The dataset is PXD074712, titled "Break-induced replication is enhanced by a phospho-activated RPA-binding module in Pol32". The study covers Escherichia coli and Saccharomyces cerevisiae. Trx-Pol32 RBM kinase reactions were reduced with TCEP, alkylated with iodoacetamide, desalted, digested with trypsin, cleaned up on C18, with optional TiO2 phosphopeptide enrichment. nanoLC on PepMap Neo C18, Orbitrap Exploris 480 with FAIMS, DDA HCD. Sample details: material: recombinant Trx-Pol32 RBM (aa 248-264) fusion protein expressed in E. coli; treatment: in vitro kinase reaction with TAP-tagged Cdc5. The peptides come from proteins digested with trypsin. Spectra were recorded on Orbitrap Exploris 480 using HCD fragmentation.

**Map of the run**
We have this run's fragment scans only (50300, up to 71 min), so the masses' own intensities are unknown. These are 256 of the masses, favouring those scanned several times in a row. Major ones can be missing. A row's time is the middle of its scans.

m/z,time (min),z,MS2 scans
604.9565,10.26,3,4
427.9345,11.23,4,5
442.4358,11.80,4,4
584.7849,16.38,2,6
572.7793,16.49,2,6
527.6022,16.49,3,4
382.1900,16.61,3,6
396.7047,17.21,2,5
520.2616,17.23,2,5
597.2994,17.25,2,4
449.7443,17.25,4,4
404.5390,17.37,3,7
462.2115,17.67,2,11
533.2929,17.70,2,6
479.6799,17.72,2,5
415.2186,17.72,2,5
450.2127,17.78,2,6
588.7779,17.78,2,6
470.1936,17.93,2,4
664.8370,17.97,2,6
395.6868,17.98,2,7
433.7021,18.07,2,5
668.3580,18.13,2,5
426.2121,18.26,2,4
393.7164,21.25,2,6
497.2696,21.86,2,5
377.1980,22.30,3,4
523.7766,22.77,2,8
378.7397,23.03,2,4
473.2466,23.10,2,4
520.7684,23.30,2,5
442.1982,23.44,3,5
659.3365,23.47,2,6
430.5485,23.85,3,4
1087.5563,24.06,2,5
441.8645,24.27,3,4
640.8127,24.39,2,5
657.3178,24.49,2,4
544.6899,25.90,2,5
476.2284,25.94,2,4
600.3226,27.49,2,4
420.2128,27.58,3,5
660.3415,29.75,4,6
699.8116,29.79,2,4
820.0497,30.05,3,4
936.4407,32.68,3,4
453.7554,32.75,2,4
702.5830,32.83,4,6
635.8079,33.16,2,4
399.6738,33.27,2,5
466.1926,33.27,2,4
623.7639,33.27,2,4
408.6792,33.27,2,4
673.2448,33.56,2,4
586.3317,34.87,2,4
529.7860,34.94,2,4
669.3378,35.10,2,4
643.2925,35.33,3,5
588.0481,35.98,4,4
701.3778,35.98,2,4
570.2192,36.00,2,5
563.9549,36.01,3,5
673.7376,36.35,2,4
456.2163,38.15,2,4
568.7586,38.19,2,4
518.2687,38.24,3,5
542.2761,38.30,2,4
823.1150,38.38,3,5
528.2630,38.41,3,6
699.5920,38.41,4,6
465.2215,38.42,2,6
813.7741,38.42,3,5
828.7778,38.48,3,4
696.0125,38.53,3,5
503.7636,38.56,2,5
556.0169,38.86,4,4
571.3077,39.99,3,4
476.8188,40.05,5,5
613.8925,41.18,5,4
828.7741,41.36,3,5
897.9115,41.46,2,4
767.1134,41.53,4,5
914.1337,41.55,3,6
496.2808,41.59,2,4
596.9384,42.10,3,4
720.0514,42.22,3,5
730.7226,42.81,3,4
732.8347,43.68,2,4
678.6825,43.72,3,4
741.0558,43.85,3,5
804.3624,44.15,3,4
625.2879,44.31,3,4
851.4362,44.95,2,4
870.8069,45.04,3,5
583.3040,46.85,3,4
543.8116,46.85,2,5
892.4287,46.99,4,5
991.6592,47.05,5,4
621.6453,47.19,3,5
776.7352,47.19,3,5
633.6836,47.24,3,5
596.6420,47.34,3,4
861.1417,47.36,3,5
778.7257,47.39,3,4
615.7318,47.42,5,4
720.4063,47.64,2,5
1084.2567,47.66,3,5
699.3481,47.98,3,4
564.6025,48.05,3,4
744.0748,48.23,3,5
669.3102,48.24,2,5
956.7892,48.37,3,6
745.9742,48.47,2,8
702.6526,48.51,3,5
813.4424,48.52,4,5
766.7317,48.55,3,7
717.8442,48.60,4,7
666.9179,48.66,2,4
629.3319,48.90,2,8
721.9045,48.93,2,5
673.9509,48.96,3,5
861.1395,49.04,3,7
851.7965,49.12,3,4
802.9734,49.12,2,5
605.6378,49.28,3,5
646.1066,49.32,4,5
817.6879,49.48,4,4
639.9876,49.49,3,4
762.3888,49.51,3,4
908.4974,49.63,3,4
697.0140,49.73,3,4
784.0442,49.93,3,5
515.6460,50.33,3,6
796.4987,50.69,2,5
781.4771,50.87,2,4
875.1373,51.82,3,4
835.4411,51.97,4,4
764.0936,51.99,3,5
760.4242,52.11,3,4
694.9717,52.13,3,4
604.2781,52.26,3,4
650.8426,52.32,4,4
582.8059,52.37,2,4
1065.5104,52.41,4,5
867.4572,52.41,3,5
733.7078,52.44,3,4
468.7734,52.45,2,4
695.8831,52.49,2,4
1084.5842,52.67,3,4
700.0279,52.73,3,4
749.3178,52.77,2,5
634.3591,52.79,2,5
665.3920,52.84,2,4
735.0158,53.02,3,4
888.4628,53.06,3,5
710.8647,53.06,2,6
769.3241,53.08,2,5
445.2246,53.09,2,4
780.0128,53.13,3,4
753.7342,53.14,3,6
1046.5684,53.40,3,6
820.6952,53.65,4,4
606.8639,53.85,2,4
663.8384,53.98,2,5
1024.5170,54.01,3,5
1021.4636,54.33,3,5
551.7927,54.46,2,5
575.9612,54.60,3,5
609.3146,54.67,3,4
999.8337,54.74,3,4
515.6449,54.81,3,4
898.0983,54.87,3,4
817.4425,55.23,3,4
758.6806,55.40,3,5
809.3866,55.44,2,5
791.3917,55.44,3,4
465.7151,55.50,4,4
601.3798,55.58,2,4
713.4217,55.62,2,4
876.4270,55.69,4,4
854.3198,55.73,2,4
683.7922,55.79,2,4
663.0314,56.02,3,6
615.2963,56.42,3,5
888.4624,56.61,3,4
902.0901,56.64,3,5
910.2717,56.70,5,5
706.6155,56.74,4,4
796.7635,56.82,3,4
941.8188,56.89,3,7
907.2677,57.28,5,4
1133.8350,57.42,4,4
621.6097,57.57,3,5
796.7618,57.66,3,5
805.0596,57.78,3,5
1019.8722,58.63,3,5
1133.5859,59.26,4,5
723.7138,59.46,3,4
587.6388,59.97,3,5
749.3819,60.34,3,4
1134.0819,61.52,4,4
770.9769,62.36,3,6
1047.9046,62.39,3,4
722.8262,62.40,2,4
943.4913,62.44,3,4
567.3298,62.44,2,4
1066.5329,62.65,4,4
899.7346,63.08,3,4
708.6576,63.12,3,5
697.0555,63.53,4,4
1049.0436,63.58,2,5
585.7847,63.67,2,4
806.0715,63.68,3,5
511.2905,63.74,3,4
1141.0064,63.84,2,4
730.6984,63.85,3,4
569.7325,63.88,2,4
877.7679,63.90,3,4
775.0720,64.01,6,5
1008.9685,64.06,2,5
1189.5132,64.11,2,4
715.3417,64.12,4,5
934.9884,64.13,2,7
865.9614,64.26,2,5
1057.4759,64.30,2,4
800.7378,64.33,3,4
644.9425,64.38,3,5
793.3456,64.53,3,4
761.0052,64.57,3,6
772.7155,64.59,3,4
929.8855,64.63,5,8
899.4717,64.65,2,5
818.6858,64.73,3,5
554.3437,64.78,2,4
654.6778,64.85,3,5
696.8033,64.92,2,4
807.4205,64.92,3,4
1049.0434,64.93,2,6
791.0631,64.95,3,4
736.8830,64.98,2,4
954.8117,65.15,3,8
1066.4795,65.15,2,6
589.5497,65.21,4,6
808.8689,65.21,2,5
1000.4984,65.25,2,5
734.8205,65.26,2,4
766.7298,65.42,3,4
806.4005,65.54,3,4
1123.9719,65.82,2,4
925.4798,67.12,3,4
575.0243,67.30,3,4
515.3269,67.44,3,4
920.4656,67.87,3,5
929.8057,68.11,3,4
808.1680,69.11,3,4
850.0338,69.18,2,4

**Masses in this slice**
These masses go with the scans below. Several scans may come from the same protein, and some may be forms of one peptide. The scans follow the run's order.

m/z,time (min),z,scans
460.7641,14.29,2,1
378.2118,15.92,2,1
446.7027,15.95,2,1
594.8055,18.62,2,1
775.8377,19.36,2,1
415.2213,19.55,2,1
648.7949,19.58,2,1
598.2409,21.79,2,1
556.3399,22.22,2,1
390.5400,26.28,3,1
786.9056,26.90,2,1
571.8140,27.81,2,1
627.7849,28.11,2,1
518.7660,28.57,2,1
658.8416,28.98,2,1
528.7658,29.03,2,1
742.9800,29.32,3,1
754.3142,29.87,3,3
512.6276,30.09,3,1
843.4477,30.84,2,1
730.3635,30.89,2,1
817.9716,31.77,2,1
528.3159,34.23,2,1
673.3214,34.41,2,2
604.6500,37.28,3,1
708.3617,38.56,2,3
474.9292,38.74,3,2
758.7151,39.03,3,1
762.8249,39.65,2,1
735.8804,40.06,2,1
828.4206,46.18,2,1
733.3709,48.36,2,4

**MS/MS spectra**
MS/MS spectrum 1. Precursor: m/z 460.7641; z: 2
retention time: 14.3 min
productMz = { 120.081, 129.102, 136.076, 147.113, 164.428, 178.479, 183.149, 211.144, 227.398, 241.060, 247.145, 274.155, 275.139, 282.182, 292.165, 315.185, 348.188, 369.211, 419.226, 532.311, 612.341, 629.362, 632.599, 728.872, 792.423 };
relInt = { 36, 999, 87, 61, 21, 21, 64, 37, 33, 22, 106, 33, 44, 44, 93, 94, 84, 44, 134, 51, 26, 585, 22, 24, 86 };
ID: KYPIASNK - high
From: Putative lipoprotein YfiB (yfiB, P07021)
What each peak is: 129.10 y1-H2O, 136.08 imm(Y), 147.11 y1, 183.15 int PI-CO, 211.14 int PI, 274.16 b2-H2O, 275.14 b2-NH3, 282.18 int PIA, 292.17 b2, 315.19 y6++, 348.19 y3, 369.21 int PIAS, 419.23 y4, 532.31 y5, 612.34 y6-NH3, 629.36 y6, 792.42 y7

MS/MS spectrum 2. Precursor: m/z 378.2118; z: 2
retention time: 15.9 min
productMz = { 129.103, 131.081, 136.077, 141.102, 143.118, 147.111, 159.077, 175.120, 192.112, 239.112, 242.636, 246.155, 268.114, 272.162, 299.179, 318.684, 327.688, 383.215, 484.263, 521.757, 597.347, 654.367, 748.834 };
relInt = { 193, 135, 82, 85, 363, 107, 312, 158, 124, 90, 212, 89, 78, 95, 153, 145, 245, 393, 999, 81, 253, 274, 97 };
ID: TGLTHAR - high
From: Putative lipoprotein YfiB (yfiB, P07021)
What each peak is: 131.08 a2, 159.08 b2, 175.12 y1, 239.11 int TH, 242.64 y4++, 246.16 y2, 272.16 b3, 299.18 y5++, 318.68 y6-H2O++, 327.69 y6++, 383.22 y3, 484.26 y4, 597.35 y5, 654.37 y6

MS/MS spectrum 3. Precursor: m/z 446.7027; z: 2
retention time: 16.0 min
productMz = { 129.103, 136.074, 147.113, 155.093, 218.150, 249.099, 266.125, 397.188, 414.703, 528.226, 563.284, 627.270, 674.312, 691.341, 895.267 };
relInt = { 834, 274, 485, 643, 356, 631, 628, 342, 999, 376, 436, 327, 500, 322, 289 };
ID: HQFDM[Oxidation]AK - high
From: 23S rRNA (guanine(745)-N(1))-methyltransferase (rlmA, P36999)
What each peak is: 129.10 y1-H2O, 147.11 y1, 218.15 y2, 249.10 b2-NH3, 266.13 b2, 414.70 parent-CH4SO++, 528.23 b4, 563.28 y5-CH4SO, 691.34 y6-CH4SO

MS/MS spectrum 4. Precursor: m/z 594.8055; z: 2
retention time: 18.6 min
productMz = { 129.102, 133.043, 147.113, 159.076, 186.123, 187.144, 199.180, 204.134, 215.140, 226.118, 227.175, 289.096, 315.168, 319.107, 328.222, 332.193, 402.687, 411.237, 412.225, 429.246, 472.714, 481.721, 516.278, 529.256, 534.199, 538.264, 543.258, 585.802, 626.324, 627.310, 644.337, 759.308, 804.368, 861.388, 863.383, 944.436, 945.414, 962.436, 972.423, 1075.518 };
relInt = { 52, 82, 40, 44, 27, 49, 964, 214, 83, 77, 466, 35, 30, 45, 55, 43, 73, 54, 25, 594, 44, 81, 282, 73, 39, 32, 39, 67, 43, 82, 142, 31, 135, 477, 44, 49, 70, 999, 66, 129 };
ID: ILTGC[Carbamidomethyl]QSPQGK - high
From: Putative lipoprotein YfiB (yfiB, P07021)
What each peak is: 129.10 y1-H2O, 133.04 imm(C(cam)), 147.11 y1, 159.08 int TG, 186.12 y2-H2O, 187.14 int LT-CO, 199.18 a2, 204.13 y2, 215.14 int LT, 226.12 int PQ, 227.18 b2, 289.10 int C[Carbamidomethyl]Q, 315.17 y3-NH3, 319.11 int TGC[Carbamidomethyl], 328.22 b3, 332.19 y3, 402.69 y7++, 411.24 y4-H2O, 429.25 y4, 472.71 y9-H2O++, 481.72 y9++, 516.28 y5, 529.26 y10-H2O++, 538.26 y10++, 585.80 parent-H2O++, 626.32 y6-H2O, 627.31 y6-NH3, 644.34 y6, 804.37 y7, 861.39 y8, 945.41 y9-NH3, 962.44 y9, 1075.52 y10

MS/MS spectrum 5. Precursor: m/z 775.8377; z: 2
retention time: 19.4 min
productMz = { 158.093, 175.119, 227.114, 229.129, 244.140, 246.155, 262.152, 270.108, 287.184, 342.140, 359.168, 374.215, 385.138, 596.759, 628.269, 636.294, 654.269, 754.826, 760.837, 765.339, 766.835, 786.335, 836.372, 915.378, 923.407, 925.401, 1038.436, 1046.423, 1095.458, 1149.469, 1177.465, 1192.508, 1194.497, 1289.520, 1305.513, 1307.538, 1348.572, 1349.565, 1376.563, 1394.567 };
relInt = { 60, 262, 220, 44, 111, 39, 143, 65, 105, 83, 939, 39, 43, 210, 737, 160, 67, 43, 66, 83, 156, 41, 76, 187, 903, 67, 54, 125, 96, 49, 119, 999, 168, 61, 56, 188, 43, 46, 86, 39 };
ID: SRDPGDSAEMMQAR - high
From: 23S rRNA (guanine(745)-N(1))-methyltransferase (rlmA, P36999)
What each peak is: 158.09 y1-NH3, 175.12 y1, 227.11 b2-NH3, 229.13 y2-NH3, 244.14 b2, 246.16 y2, 270.11 int DPG, 342.14 b3-NH3, 359.17 b3, 374.22 y3, 385.14 int DPGD, 596.76 y11++, 628.27 b6, 636.29 y5, 654.27 y12++, 765.34 y6, 766.84 parent-H2O++, 786.34 b8, 836.37 y7, 915.38 b9, 923.41 y8, 1038.44 y9, 1046.42 b10, 1095.46 y10, 1149.47 a11, 1177.47 b11, 1192.51 y11, 1289.52 y12-H2O, 1305.51 b12, 1307.54 y12, 1376.56 b13

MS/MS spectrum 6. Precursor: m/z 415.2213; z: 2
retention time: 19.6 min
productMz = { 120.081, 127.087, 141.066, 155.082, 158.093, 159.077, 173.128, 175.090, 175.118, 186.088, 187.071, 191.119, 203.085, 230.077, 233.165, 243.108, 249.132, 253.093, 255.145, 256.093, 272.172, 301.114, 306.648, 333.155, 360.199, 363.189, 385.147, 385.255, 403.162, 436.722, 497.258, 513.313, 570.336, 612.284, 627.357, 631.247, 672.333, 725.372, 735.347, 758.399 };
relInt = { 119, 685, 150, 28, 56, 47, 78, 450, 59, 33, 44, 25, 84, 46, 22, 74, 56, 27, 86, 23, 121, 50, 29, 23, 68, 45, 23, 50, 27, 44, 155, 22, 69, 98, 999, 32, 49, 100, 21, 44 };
ID: AMGGQIPR - high
From: Putative lipoprotein YfiB (yfiB, P07021)
What each peak is: 158.09 y1-NH3, 175.09 a2, 175.12 y1, 186.09 int GQ, 203.09 b2, 243.11 int GGQ, 255.15 y2-NH3, 272.17 y2, 385.26 y3, 513.31 y4, 570.34 y5, 627.36 y6, 758.40 y7

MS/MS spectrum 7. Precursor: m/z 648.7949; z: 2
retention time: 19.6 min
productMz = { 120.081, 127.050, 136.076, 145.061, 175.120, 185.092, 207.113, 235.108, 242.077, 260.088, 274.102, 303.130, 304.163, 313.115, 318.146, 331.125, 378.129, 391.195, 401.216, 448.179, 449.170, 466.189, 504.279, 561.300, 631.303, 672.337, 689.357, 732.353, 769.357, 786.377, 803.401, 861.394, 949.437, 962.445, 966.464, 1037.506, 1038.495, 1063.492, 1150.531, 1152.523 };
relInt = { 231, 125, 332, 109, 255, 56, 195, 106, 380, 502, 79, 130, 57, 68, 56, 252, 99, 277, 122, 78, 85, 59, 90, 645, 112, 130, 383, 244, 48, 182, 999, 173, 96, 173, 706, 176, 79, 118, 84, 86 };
ID: no reliable match

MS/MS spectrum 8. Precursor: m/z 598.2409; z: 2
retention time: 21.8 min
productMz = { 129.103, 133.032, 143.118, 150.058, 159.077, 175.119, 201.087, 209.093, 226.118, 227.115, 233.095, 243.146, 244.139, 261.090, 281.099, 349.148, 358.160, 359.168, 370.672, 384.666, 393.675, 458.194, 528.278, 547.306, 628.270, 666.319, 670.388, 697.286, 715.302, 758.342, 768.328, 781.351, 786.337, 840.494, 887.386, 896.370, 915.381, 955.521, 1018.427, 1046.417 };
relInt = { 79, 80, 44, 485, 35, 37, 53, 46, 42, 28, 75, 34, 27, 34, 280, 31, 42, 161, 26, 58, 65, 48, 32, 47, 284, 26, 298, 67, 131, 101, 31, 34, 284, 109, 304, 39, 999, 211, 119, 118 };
Relative to scan 5, this peptide measures about 355.19 Da lighter. Recurring here: scan 5's b2, b3, b6, b8, b9 and b10. Moved by the same mass: that scan's y5 to 281.10 (y2 here).
ID: SRDPGDSAEMM - high
From: 23S rRNA (guanine(745)-N(1))-methyltransferase (rlmA, P36999)
What each peak is: 150.06 y1, 159.08 int SA, 201.09 int AE, 227.12 b2-NH3, 233.10 int EM-CO, 244.14 b2, 261.09 int EM, 281.10 y2, 349.15 b7-H2O++, 359.17 b3, 384.67 b8-H2O++, 393.68 b8++, 458.19 b9++, 628.27 b6, 697.29 b7-H2O, 715.30 b7, 758.34 a8, 768.33 b8-H2O, 786.34 b8, 887.39 a9, 915.38 b9, 1018.43 a10, 1046.42 b10

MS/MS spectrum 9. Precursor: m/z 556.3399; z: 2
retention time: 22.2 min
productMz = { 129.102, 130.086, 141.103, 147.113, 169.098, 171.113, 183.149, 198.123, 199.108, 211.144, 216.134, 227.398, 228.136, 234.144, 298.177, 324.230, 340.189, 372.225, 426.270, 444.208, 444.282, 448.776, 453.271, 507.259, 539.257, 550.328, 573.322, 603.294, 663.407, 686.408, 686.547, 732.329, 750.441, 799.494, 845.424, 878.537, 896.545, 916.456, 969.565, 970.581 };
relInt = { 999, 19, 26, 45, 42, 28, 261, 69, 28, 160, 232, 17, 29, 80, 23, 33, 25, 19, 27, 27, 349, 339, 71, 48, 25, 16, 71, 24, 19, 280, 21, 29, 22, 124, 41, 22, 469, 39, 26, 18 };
ID: SKPIIEPLSK - high
From: Ubiquinone/menaquinone biosynthesis C-methyltransferase UbiE (ubiE, P0A888)
What each peak is: 129.10 y1-H2O, 130.09 y1-NH3, 147.11 y1, 183.15 int PI-CO, 198.12 b2-H2O, 199.11 b2-NH3, 211.14 int PI, 216.13 b2, 234.14 y2, 298.18 int PLS, 324.23 int PII, 340.19 int IEP, 426.27 b4, 444.28 y4, 448.78 y8++, 453.27 int PIIE, 573.32 y5, 663.41 int PIIEPL, 686.41 y6, 799.49 y7, 878.54 b8, 896.55 y8

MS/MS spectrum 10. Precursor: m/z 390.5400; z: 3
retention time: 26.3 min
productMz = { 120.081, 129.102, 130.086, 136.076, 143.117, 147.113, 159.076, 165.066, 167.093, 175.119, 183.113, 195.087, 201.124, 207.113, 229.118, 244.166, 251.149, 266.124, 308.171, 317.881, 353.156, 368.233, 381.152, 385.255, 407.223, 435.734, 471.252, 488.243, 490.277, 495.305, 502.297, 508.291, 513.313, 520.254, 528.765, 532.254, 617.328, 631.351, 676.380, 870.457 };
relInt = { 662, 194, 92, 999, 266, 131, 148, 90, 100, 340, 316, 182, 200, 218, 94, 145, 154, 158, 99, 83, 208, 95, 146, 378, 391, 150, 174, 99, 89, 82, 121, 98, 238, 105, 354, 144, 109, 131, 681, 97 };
ID: LDAGHYQPLR - high
From: 23S rRNA (guanine(745)-N(1))-methyltransferase (rlmA, P36999)
What each peak is: 136.08 imm(Y), 167.09 int GH-CO, 175.12 y1, 195.09 int GH, 201.12 a2, 229.12 b2, 266.12 int AGH, 368.23 y3-NH3, 381.15 int DAGH, 385.26 y3, 407.22 y6++, 435.73 y7++, 471.25 y8++, 495.31 y4-H2O, 513.31 y4, 520.25 y9-NH3++, 528.77 y9++, 676.38 y5, 870.46 y7

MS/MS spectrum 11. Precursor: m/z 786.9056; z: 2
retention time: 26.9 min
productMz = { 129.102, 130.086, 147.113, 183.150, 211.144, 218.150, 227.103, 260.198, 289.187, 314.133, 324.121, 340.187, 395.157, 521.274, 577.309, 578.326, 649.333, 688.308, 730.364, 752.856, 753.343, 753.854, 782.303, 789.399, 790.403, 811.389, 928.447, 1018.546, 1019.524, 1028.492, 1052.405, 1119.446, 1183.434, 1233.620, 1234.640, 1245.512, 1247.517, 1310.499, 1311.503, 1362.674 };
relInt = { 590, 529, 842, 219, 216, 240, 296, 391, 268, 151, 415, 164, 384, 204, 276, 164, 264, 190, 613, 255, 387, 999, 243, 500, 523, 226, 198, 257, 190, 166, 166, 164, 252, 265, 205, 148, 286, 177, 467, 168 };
ID: LPESQQQIQTMAAK - high
From: Putative lipoprotein YfiB (yfiB, P07021)
What each peak is: 129.10 y1-H2O, 130.09 y1-NH3, 147.11 y1, 183.15 a2, 211.14 b2, 218.15 y2, 289.19 y3, 314.13 int PES, 340.19 b3, 521.27 y5, 649.33 y6, 730.36 y13++, 811.39 b7, 1018.55 y9, 1233.62 y11, 1362.67 y12

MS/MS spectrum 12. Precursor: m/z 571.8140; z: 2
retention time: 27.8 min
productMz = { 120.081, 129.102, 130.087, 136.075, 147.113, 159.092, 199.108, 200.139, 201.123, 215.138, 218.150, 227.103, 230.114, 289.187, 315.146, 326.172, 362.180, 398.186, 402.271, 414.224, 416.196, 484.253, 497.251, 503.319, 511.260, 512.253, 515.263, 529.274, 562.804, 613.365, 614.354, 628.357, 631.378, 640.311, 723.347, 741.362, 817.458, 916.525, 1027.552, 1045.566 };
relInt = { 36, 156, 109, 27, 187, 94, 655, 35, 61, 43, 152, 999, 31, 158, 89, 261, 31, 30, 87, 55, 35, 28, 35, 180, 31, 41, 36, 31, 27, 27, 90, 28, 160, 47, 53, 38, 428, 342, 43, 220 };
ID: PEVWQTLAAK - high
From: 23S rRNA (guanine(745)-N(1))-methyltransferase (rlmA, P36999)
What each peak is: 129.10 y1-H2O, 130.09 y1-NH3, 147.11 y1, 159.09 imm(W), 199.11 a2, 200.14 y2-H2O, 201.12 y2-NH3, 215.14 int TL, 218.15 y2, 227.10 b2, 230.11 int QT, 289.19 y3, 315.15 int WQ, 326.17 b3, 402.27 y4, 416.20 int WQT, 484.25 a4, 503.32 y5, 512.25 b4, 515.26 int VWQT, 529.27 int WQTL, 562.80 parent-H2O++, 613.37 y6-H2O, 614.35 y6-NH3, 631.38 y6, 640.31 b5, 723.35 b6-H2O, 741.36 b6, 817.46 y7, 916.53 y8, 1027.55 y9-H2O, 1045.57 y9

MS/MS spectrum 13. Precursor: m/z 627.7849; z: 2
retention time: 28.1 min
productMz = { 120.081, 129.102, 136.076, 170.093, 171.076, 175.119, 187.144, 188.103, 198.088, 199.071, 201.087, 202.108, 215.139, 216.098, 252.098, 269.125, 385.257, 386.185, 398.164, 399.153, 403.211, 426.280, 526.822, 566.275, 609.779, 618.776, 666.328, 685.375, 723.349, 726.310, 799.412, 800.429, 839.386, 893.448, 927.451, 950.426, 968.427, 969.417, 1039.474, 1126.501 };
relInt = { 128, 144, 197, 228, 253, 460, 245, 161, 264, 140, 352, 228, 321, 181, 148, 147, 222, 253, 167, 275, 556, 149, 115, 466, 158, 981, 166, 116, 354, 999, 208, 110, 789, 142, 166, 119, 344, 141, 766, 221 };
ID: QSAELC[Carbamidomethyl]YPMR - high
From: 23S rRNA (guanine(745)-N(1))-methyltransferase (rlmA, P36999)
What each peak is: 136.08 imm(Y), 175.12 y1, 188.10 a2, 198.09 b2-H2O, 199.07 b2-NH3, 201.09 int AE, 216.10 b2, 269.13 b3-H2O, 386.19 y3-NH3, 398.16 b4-H2O, 399.15 b4-NH3, 403.21 y3, 566.28 y4, 618.78 parent-H2O++, 726.31 y5, 839.39 y6, 950.43 y7-H2O, 968.43 y7, 1039.47 y8, 1126.50 y9

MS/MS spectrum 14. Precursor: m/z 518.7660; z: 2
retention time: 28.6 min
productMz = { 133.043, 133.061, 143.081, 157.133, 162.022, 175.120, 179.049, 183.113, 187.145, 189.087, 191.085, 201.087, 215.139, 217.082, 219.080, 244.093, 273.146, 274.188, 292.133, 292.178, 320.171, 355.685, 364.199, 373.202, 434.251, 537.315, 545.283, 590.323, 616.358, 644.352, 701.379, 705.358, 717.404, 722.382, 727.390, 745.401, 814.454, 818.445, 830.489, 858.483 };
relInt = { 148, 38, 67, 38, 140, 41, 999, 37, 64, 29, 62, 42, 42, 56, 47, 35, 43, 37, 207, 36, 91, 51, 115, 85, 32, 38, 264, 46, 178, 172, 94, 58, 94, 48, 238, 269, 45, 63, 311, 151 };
ID: RYPQVTLC[Carbamidomethyl] - high
From: a variant or close relative of 23S rRNA (guanine(745)-N(1))-methyltransferase (rlmA, P36999)
What each peak is: 133.04 imm(C(cam)), 179.05 y1, 187.15 int TL-CO, 215.14 int TL, 273.15 b4++, 292.13 y2, 292.18 a2, 320.17 b2, 364.20 b6-H2O++, 373.20 b6++, 545.28 b4, 616.36 a5, 644.35 b5, 717.40 a6, 727.39 b6-H2O, 745.40 b6, 830.49 a7, 858.48 b7

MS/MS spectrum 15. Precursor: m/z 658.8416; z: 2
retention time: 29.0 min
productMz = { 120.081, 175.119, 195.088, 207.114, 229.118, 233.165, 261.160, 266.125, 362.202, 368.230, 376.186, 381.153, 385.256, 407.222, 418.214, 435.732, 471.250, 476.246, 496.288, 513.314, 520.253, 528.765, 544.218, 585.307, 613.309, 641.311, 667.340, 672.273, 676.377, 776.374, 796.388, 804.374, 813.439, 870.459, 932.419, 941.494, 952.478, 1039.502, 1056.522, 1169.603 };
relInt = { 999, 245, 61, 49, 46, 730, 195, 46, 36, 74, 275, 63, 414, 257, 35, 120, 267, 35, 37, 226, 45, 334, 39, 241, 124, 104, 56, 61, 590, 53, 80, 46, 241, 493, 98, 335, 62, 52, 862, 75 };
Compared with scan 10, the neutral mass is about 147.07 Da heavier. Shared peaks include scan 10's y3, y4, y5, y6++, y7, y7++, y8++ and y9++. Shifted by that mass: that scan's b2 to 376.19 (b3 here).
ID: FLDAGHYQPLR - high
From: 23S rRNA (guanine(745)-N(1))-methyltransferase (rlmA, P36999)
What each peak is: 120.08 imm(F), 175.12 y1, 195.09 int GH, 229.12 int LD, 233.17 a2, 261.16 b2, 266.13 int AGH, 368.23 y3-NH3, 376.19 b3, 381.15 int DAGH, 385.26 y3, 407.22 y6++, 435.73 y7++, 471.25 y8++, 496.29 y4-NH3, 513.31 y4, 520.25 y9-NH3++, 528.77 y9++, 585.31 y10++, 613.31 a6, 641.31 b6, 676.38 y5, 776.37 a7, 804.37 b7, 813.44 y6, 870.46 y7, 932.42 b8, 941.49 y8, 1039.50 y9-NH3, 1056.52 y9, 1169.60 y10

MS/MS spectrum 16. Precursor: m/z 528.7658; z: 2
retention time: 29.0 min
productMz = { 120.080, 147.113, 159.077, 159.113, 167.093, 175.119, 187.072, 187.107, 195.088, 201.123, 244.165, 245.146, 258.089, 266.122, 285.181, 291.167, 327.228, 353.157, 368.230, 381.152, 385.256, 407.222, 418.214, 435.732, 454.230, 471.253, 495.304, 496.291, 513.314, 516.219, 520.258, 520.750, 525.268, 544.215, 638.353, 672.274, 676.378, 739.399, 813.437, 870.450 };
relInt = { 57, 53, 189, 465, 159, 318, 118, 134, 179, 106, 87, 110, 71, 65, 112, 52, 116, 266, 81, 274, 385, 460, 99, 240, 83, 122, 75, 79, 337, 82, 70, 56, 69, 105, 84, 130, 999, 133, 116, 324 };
Compared with scan 10, the neutral mass is about 113.08 Da lighter. Recurring here: that scan's y1, y3, y4, y5, y6++, y7, y7++ and y8++.
ID: DAGHYQPLR - high
From: 23S rRNA (guanine(745)-N(1))-methyltransferase (rlmA, P36999)
What each peak is: 159.08 a2, 167.09 int GH-CO, 175.12 y1, 187.07 b2, 195.09 int GH, 266.12 int AGH, 353.16 a4, 368.23 y3-NH3, 381.15 b4, 385.26 y3, 407.22 y6++, 435.73 y7++, 471.25 y8++, 495.30 y4-H2O, 496.29 y4-NH3, 513.31 y4, 516.22 a5, 544.22 b5, 672.27 b6, 676.38 y5, 813.44 y6, 870.45 y7

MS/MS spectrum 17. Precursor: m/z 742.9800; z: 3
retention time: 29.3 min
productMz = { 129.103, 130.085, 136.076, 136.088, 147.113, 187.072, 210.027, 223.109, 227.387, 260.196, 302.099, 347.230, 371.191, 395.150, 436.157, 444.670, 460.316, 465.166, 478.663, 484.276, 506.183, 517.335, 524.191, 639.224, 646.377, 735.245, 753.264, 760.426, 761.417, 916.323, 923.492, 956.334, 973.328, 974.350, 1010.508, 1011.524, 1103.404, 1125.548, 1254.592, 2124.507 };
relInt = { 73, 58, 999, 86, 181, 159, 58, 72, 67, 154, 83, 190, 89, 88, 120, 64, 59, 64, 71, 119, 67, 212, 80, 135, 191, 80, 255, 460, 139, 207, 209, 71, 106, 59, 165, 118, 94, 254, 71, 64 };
ID: MDGHT[Dehydrated]DNYGEDSYNEGLSLK - low; else MD[Dehydrated]GHTDNYGEDSYNEGLSLK - very low
From: Putative lipoprotein YfiB (yfiB, P07021)
What each peak is (first sequence): 129.10 y1-H2O, 130.09 y1-NH3, 136.08 imm(Y), 147.11 y1, 187.07 int GE, 260.20 y2, 302.10 int GED, 347.23 y3, 460.32 y4, 465.17 int YGED, 478.66 b9-NH3++, 506.18 b5-H2O, 517.34 y5, 524.19 b5, 639.22 b6, 646.38 y6, 735.25 b7-H2O, 753.26 b7, 760.43 y7, 916.32 b8, 923.49 y8, 956.33 b9-NH3, 973.33 b9, 1010.51 y9, 1125.55 y10, 1254.59 y11

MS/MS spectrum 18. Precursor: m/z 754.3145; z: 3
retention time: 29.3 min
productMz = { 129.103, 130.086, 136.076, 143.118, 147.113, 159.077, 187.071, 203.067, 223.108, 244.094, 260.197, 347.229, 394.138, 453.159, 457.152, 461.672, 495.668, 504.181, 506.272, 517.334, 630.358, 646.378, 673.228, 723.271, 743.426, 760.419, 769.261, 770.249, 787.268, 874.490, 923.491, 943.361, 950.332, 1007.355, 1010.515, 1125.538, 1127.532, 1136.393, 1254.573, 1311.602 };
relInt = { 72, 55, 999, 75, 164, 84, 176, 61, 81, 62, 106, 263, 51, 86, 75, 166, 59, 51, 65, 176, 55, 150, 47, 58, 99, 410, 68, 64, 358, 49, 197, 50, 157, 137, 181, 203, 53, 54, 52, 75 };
ID: M[Oxidation]DGHTDNYGEDSYNEGLSLK - high
From: Putative lipoprotein YfiB (yfiB, P07021)
What each peak is: 129.10 y1-H2O, 130.09 y1-NH3, 136.08 imm(Y), 147.11 y1, 159.08 int GE-CO, 187.07 int GE, 203.07 int DS, 244.09 int NE, 260.20 y2, 347.23 y3, 394.14 b7++, 457.15 b4, 495.67 b9-NH3++, 504.18 b9++, 517.33 y5, 646.38 y6, 673.23 b6, 723.27 b7-CH4SO, 760.42 y7, 769.26 b7-H2O, 770.25 b7-NH3, 787.27 b7, 923.49 y8, 943.36 b9-CH4SO, 950.33 b8, 1007.36 b9, 1010.52 y9, 1125.54 y10, 1136.39 b10, 1254.57 y11, 1311.60 y12

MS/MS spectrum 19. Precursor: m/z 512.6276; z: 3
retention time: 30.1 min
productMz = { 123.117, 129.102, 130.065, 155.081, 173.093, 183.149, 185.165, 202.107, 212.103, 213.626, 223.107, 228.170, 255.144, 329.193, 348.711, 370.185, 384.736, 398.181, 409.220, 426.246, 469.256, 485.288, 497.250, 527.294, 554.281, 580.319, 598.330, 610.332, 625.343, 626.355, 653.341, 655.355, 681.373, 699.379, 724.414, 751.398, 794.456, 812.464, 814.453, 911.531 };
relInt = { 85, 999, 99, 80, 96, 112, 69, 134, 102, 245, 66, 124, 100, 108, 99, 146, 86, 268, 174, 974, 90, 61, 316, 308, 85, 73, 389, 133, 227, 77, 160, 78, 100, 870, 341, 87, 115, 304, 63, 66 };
ID: VKPGGWVITATPGPR - high
From: 23S rRNA (guanine(745)-N(1))-methyltransferase (rlmA, P36999)
What each peak is: 155.08 int PG, 173.09 int TA, 212.10 int PGG, 213.63 y4++, 228.17 b2, 255.14 y2-NH3, 329.19 y3, 398.18 int PGGW, 409.22 y4-NH3, 426.25 y4, 497.25 int PGGWV, 527.29 y5, 580.32 y6-H2O, 598.33 y6, 610.33 int PGGWVI, 625.34 b6, 699.38 y7, 724.41 b7, 794.46 y8-H2O, 812.46 y8, 911.53 y9

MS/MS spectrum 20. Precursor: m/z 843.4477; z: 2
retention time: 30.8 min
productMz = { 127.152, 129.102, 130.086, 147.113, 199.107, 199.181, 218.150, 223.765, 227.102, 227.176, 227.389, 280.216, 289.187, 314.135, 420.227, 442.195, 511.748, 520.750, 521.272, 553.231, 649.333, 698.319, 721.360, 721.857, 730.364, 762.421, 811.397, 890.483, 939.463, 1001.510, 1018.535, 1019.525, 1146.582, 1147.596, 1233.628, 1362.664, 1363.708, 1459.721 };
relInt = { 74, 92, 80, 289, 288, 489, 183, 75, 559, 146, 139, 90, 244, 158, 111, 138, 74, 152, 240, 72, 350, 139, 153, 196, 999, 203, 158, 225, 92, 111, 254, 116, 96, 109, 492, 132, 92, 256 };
Relative to scan 11, the neutral mass is about 113.08 Da heavier. The peaks in common include that scan's y2, y3, y5, y6, y9, y11, y12 and y13++.
ID: LLPESQQQIQTMAAK - high
From: Putative lipoprotein YfiB (yfiB, P07021)
What each peak is: 129.10 y1-H2O, 130.09 y1-NH3, 147.11 y1, 199.11 int PE-CO, 199.18 a2, 218.15 y2, 227.10 int PE, 227.18 b2, 289.19 y3, 314.14 int PES, 420.23 y4, 442.20 int PESQ, 521.27 y5, 649.33 y6, 721.36 y13-H2O++, 721.86 y13-NH3++, 730.36 y13++, 762.42 y7, 890.48 y8, 1001.51 y9-NH3, 1018.54 y9, 1146.58 y10, 1147.60 b10-H2O, 1233.63 y11, 1362.66 y12, 1459.72 y13

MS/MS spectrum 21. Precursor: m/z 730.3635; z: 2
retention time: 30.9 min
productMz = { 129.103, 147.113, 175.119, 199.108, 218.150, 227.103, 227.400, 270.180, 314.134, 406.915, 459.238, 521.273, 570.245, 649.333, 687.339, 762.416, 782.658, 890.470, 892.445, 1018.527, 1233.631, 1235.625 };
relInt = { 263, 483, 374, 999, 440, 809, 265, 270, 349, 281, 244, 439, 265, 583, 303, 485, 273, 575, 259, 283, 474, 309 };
Compared with scan 11, this peptide measures about 113.08 Da lighter. Recurring here: scan 11's y1, y2, y5, y6, y9 and y11. Moved by the same mass: that scan's b3 to 227.10 (b2 here).
ID: PESQQQIQTMAAK - high
From: Putative lipoprotein YfiB (yfiB, P07021)
What each peak is: 129.10 y1-H2O, 147.11 y1, 199.11 a2, 218.15 y2, 227.10 b2, 314.13 b3, 521.27 y5, 570.25 b5, 649.33 y6, 762.42 y7, 890.47 y8, 1018.53 y9, 1233.63 y11

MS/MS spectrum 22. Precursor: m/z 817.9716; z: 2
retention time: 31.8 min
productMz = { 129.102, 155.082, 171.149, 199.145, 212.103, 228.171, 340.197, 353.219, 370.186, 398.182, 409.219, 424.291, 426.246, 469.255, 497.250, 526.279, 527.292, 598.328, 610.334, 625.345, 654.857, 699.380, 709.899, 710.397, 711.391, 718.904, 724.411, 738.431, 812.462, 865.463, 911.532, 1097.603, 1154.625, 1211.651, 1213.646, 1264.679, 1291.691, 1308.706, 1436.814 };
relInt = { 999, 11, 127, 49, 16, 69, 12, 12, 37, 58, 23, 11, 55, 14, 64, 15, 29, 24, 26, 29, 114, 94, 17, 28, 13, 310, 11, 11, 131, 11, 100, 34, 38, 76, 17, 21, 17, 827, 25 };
Compared with scan 19, this peptide measures about 99.07 Da heavier. Recurring here: scan 19's y4, y5, y6, y7, y8 and y9. Moved by the same mass: that scan's b6 to 724.41 (b7 here).
ID: VVKPGGWVITATPGPR - high
From: 23S rRNA (guanine(745)-N(1))-methyltransferase (rlmA, P36999)
What each peak is: 155.08 int PG, 171.15 a2, 199.15 b2, 212.10 int PGG, 228.17 int VK, 340.20 int KPGG, 398.18 int PGGW, 409.22 y4-NH3, 424.29 b4, 426.25 y4, 497.25 int PGGWV, 527.29 y5, 598.33 y6, 610.33 int PGGWVI, 654.86 y13++, 699.38 y7, 709.90 y14-H2O++, 710.40 y14-NH3++, 718.90 y14++, 724.41 b7, 812.46 y8, 911.53 y9, 1097.60 y10, 1154.63 y11, 1211.65 y12, 1291.69 y13-NH3, 1308.71 y13, 1436.81 y14

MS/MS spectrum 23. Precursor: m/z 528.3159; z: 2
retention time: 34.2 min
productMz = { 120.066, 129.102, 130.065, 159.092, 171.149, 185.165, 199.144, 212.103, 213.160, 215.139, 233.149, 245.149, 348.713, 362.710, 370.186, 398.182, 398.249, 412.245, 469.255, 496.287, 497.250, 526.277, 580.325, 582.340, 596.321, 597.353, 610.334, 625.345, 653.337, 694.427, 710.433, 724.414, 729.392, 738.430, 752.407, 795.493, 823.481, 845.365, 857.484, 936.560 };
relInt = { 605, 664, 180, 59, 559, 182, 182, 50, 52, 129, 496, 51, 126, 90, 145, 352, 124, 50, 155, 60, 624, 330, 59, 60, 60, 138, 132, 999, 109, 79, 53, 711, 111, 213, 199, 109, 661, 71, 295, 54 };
Relative to scan 22, the neutral mass is about 579.31 Da lighter. Shared peaks include that scan's b2 and b7. Moved by the same mass: that scan's y7 to 120.07 (y1 here), y8 to 233.15 (y2 here), y13 to 729.39 (y7 here), y14 to 857.48 (y8 here).
ID: VVKPGGWVIT - high
From: 23S rRNA (guanine(745)-N(1))-methyltransferase (rlmA, P36999)
What each peak is: 120.07 y1, 159.09 imm(W), 171.15 a2, 185.17 int VI-CO, 199.14 b2, 212.10 int PGG, 213.16 int VI, 215.14 y2-H2O, 233.15 y2, 362.71 b7++, 398.18 int PGGW, 412.25 b8++, 497.25 int PGGWV, 610.33 int PGGWVI, 724.41 b7, 729.39 y7, 823.48 b8, 857.48 y8, 936.56 b9

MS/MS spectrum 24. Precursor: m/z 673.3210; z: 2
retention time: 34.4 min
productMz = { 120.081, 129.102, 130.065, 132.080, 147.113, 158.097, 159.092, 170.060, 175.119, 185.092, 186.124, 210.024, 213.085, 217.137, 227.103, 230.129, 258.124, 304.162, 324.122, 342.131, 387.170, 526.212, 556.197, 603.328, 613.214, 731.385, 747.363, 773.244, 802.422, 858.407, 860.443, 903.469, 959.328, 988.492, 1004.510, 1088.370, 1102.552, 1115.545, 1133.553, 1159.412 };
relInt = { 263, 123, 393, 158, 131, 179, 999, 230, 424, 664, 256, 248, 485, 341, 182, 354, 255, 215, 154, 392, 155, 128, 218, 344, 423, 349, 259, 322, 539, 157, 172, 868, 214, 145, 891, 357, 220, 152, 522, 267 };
ID: DPETTAQWIER - high
From: Uncharacterized protein YbiB (ybiB, P30177)
What each peak is: 159.09 imm(W), 175.12 y1, 185.09 a2, 213.09 b2, 227.10 int PE, 304.16 y2, 324.12 b3-H2O, 342.13 b3, 526.21 b5-H2O, 603.33 y4, 731.39 y5, 802.42 y6, 903.47 y7, 1004.51 y8, 1115.55 y9-H2O, 1133.55 y9

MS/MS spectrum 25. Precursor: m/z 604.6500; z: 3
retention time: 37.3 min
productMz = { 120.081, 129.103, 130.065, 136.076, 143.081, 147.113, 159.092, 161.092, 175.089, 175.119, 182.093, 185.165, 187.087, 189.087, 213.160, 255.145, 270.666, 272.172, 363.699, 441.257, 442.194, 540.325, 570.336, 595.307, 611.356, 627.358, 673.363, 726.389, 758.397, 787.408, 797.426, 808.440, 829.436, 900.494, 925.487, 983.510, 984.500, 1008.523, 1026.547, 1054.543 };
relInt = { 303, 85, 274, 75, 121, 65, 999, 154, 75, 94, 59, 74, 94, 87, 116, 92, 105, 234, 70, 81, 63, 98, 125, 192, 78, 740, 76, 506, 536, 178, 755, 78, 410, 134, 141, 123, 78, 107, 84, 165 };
Relative to scan 6, this peptide measures about 982.50 Da heavier. The peaks in common include scan 6's y1, y2, y5, y6 and y7.
ID: RANVVADAWAMGGQIPR - high
From: Putative lipoprotein YfiB (yfiB, P07021)
What each peak is: 159.09 imm(W), 175.12 y1, 255.15 y2-NH3, 270.67 b5++, 272.17 y2, 363.70 b7++, 441.26 b4, 540.33 b5, 570.34 y5, 627.36 y6, 726.39 b7, 758.40 y7, 797.43 b8, 829.44 y8, 983.51 b9, 1026.55 a10, 1054.54 b10

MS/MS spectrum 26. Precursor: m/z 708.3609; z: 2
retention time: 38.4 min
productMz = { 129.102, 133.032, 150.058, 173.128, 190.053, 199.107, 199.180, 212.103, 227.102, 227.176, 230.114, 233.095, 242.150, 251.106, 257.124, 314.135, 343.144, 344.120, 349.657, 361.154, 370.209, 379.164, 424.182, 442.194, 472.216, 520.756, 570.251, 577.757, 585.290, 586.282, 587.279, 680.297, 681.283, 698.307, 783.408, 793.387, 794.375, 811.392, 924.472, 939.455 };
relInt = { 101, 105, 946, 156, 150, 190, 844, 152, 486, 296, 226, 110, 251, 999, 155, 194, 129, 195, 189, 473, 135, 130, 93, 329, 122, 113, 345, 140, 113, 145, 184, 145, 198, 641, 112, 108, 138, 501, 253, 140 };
Relative to scan 20, the neutral mass is about 270.17 Da lighter. The peaks in common include scan 20's b2. Shifted by that mass: scan 20's y4 to 150.06 (y1 here), y5 to 251.11 (y2 here), y6 to 379.16 (y3 here).
ID: LLPESQQQIQTM - medium
From: Putative lipoprotein YfiB (yfiB, P07021), if the peptide is right
What each peak is: 150.06 y1, 199.18 a2, 227.18 b2, 233.10 y2-H2O, 251.11 y2, 314.14 int PES, 361.15 y3-H2O, 370.21 int QQI, 379.16 y3, 442.19 int PESQ, 472.22 int SQQQ, 570.25 int PESQQ, 698.31 int PESQQQ, 924.47 b8

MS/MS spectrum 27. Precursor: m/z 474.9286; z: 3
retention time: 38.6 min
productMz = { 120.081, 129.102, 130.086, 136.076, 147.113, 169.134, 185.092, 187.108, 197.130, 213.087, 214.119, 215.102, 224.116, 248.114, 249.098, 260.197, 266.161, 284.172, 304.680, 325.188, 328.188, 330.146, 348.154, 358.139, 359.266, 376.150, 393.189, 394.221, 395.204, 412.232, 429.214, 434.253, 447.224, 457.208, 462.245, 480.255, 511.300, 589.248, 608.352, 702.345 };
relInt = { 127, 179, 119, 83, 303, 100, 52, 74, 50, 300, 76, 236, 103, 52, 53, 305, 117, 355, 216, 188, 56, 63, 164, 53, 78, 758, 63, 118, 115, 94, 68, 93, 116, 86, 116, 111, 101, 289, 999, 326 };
ID: [Delta:H(2)C(2)]-EGYVNLLPVQHK - fairly high
From: 23S rRNA (guanine(745)-N(1))-methyltransferase (rlmA, P36999)
What each peak is: 129.10 y1-H2O, 130.09 y1-NH3, 136.08 imm(Y), 147.11 y1, 169.13 int PV-CO, 185.09 a2, 197.13 int PV, 213.09 b2, 214.12 int VN, 266.16 y2-H2O, 284.17 y2, 304.68 y5++, 325.19 int PVQ, 348.15 a3, 358.14 b3-H2O, 376.15 b3, 394.22 y3-H2O, 395.20 y3-NH3, 412.23 y3, 457.21 b4-H2O, 462.25 int PVQH, 511.30 y4, 608.35 y5, 702.35 b6

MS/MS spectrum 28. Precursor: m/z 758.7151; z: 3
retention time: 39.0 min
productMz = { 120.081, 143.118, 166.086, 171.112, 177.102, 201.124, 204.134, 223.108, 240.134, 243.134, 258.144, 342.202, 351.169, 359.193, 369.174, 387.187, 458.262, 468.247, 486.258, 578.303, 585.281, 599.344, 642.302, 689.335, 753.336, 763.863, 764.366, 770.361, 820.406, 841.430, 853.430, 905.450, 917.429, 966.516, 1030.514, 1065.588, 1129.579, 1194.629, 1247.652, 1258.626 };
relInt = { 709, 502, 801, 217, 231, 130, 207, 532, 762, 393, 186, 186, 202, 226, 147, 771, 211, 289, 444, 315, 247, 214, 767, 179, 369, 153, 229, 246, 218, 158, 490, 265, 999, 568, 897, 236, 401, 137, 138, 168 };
ID: GLIYNEVHLHAPHAEQLEGF - fairly high
From: 23S rRNA (guanine(745)-N(1))-methyltransferase (rlmA, P36999)
What each peak is: 120.08 imm(F), 143.12 a2, 166.09 y1, 171.11 b2, 223.11 y2, 841.43 b15++, 905.45 b16++, 1247.65 b11

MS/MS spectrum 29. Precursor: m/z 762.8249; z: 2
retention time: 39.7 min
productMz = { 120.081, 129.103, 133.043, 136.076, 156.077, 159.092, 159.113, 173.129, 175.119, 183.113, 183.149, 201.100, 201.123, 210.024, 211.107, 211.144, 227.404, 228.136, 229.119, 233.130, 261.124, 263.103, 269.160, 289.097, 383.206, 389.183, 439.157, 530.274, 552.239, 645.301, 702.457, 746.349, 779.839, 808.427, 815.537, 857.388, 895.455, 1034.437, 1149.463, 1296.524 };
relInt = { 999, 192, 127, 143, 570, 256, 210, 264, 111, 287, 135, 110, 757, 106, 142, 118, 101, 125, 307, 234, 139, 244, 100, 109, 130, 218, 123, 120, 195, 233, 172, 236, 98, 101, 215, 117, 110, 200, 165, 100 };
ID: EVFDC[Carbamidomethyl]QTDFNIH - high
From: 23S rRNA (guanine(745)-N(1))-methyltransferase (rlmA, P36999)
What each peak is: 120.08 imm(F), 133.04 imm(C(cam)), 156.08 y1, 201.12 a2, 211.11 b2-H2O, 228.14 int NI, 229.12 b2, 263.10 int FD, 269.16 y2, 289.10 int C[Carbamidomethyl]Q, 383.21 y3, 530.27 y4, 645.30 y5, 746.35 y6, 857.39 y7-NH3, 1034.44 y8, 1149.46 y9, 1296.52 y10

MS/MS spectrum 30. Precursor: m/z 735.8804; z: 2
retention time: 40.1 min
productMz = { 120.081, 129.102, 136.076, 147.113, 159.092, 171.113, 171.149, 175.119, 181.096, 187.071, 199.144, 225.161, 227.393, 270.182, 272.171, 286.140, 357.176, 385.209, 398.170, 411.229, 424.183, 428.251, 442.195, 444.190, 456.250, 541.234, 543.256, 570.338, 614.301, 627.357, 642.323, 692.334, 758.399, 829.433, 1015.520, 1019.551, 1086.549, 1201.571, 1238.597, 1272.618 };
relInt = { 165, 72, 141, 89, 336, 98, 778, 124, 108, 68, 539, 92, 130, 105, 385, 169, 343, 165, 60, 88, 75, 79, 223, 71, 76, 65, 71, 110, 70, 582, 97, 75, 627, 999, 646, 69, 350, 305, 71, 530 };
Compared with scan 25, the neutral mass is about 341.18 Da lighter. Shared peaks include scan 25's y1, y2, y5, y6, y7 and y8. Shifted by that mass: scan 25's b5 to 199.14 (b2 here), b7 to 385.21 (b4 here), b8 to 456.25 (b5 here), b9 to 642.32 (b6 here).
ID: VVADAWAMGGQIPR - high
From: Putative lipoprotein YfiB (yfiB, P07021)
What each peak is: 159.09 imm(W), 171.11 int VA, 171.15 a2, 175.12 y1, 187.07 int AD, 199.14 b2, 270.18 b3, 272.17 y2, 286.14 int VAD, 357.18 int VADA, 385.21 b4, 428.25 a5, 444.19 int ADAW, 456.25 b5, 570.34 y5, 627.36 y6, 642.32 b6, 758.40 y7, 829.43 y8, 1015.52 y9, 1086.55 y10, 1201.57 y11, 1272.62 y12

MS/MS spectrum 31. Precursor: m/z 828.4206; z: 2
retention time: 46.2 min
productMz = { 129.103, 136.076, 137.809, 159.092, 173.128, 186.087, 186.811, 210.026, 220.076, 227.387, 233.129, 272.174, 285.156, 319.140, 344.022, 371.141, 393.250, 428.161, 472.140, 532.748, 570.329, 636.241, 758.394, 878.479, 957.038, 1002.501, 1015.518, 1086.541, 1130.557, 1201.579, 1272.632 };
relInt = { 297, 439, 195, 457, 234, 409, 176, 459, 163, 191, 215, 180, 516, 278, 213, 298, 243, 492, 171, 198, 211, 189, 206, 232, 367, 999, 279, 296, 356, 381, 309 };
Against scan 25, this peptide measures about 156.10 Da lighter. Recurring here: scan 25's y2, y5 and y7. Moved by the same mass: scan 25's b4 to 285.16 (b3 here).
ID: ANVVADAWAMGGQIPR - high
From: Putative lipoprotein YfiB (yfiB, P07021)
What each peak is: 159.09 imm(W), 186.09 b2, 272.17 y2, 285.16 b3, 570.33 y5, 758.39 y7, 1015.52 y9, 1086.54 y10, 1201.58 y11, 1272.63 y12

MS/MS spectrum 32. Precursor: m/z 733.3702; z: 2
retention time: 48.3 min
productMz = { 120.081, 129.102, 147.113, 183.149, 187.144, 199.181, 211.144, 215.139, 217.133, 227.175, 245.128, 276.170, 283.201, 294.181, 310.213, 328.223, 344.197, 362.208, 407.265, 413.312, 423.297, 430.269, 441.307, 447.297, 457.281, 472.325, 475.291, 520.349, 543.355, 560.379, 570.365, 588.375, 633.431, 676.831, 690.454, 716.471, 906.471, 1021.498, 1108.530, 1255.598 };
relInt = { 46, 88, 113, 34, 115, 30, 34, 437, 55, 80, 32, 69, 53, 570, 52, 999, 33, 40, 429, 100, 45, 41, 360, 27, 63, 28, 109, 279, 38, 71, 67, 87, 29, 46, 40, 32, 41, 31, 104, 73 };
ID: LPFSDTSMDAIIR - fairly high
From: 23S rRNA (guanine(745)-N(1))-methyltransferase (rlmA, P36999)
What each peak is: 120.08 imm(F), 183.15 a2, 211.14 b2, 472.33 y4, 676.83 y12++, 906.47 y8, 1021.50 y9, 1108.53 y10, 1255.60 y11

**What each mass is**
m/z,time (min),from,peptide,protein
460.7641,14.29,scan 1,KYPIASNK,yfiB
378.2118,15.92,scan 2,TGLTHAR,yfiB
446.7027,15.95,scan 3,HQFDM[Oxidation]AK,rlmA
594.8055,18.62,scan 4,ILTGC[Carbamidomethyl]QSPQGK,yfiB
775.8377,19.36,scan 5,SRDPGDSAEMMQAR,rlmA
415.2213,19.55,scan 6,AMGGQIPR,yfiB
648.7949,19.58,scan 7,unassigned,-
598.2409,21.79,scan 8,SRDPGDSAEMM,rlmA
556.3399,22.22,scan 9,SKPIIEPLSK,ubiE
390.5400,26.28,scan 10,LDAGHYQPLR,rlmA
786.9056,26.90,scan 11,LPESQQQIQTMAAK,yfiB
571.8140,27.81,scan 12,PEVWQTLAAK,rlmA
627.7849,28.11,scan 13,QSAELC[Carbamidomethyl]YPMR,rlmA
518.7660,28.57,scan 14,RYPQVTLC[Carbamidomethyl],a variant or close relative of rlmA
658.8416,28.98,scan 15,FLDAGHYQPLR,rlmA
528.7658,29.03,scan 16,DAGHYQPLR,rlmA
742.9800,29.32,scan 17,MDGHT[Dehydrated]DNYGEDSYNEGLSLK (site uncertain),yfiB
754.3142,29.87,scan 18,M[Oxidation]DGHTDNYGEDSYNEGLSLK,yfiB
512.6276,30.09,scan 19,VKPGGWVITATPGPR,rlmA
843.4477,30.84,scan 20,LLPESQQQIQTMAAK,yfiB
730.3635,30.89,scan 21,PESQQQIQTMAAK,yfiB
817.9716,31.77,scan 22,VVKPGGWVITATPGPR,rlmA
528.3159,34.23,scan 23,VVKPGGWVIT,rlmA
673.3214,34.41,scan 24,DPETTAQWIER,ybiB
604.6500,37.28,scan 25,RANVVADAWAMGGQIPR,yfiB
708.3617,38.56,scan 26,LLPESQQQIQTM (uncertain),"yfiB, if the peptide is right"
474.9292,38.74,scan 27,[Delta:H(2)C(2)]-EGYVNLLPVQHK,rlmA
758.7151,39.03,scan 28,GLIYNEVHLHAPHAEQLEGF,rlmA
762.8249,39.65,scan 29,EVFDC[Carbamidomethyl]QTDFNIH,rlmA
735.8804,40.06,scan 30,VVADAWAMGGQIPR,yfiB
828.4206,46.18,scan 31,ANVVADAWAMGGQIPR,yfiB
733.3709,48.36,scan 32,LPFSDTSMDAIIR,rlmA

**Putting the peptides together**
- Scans 1, 2, 4, 6, 11, 17, 18, 20, 21, 25, 30 and 31: 11 peptides of Putative lipoprotein YfiB (yfiB, P07021). These scans cover residues 15-25, 63-77, 81-124 and 135-142 of its 160 residues. Scan 26 may belong here too.
- Scans 3, 5, 8, 10, 12, 13, 14, 15, 16, 19, 22, 23, 27, 28, 29 and 32: 16 peptides of 23S rRNA (guanine(745)-N(1))-methyltransferase (rlmA, P36999) or of its close relatives.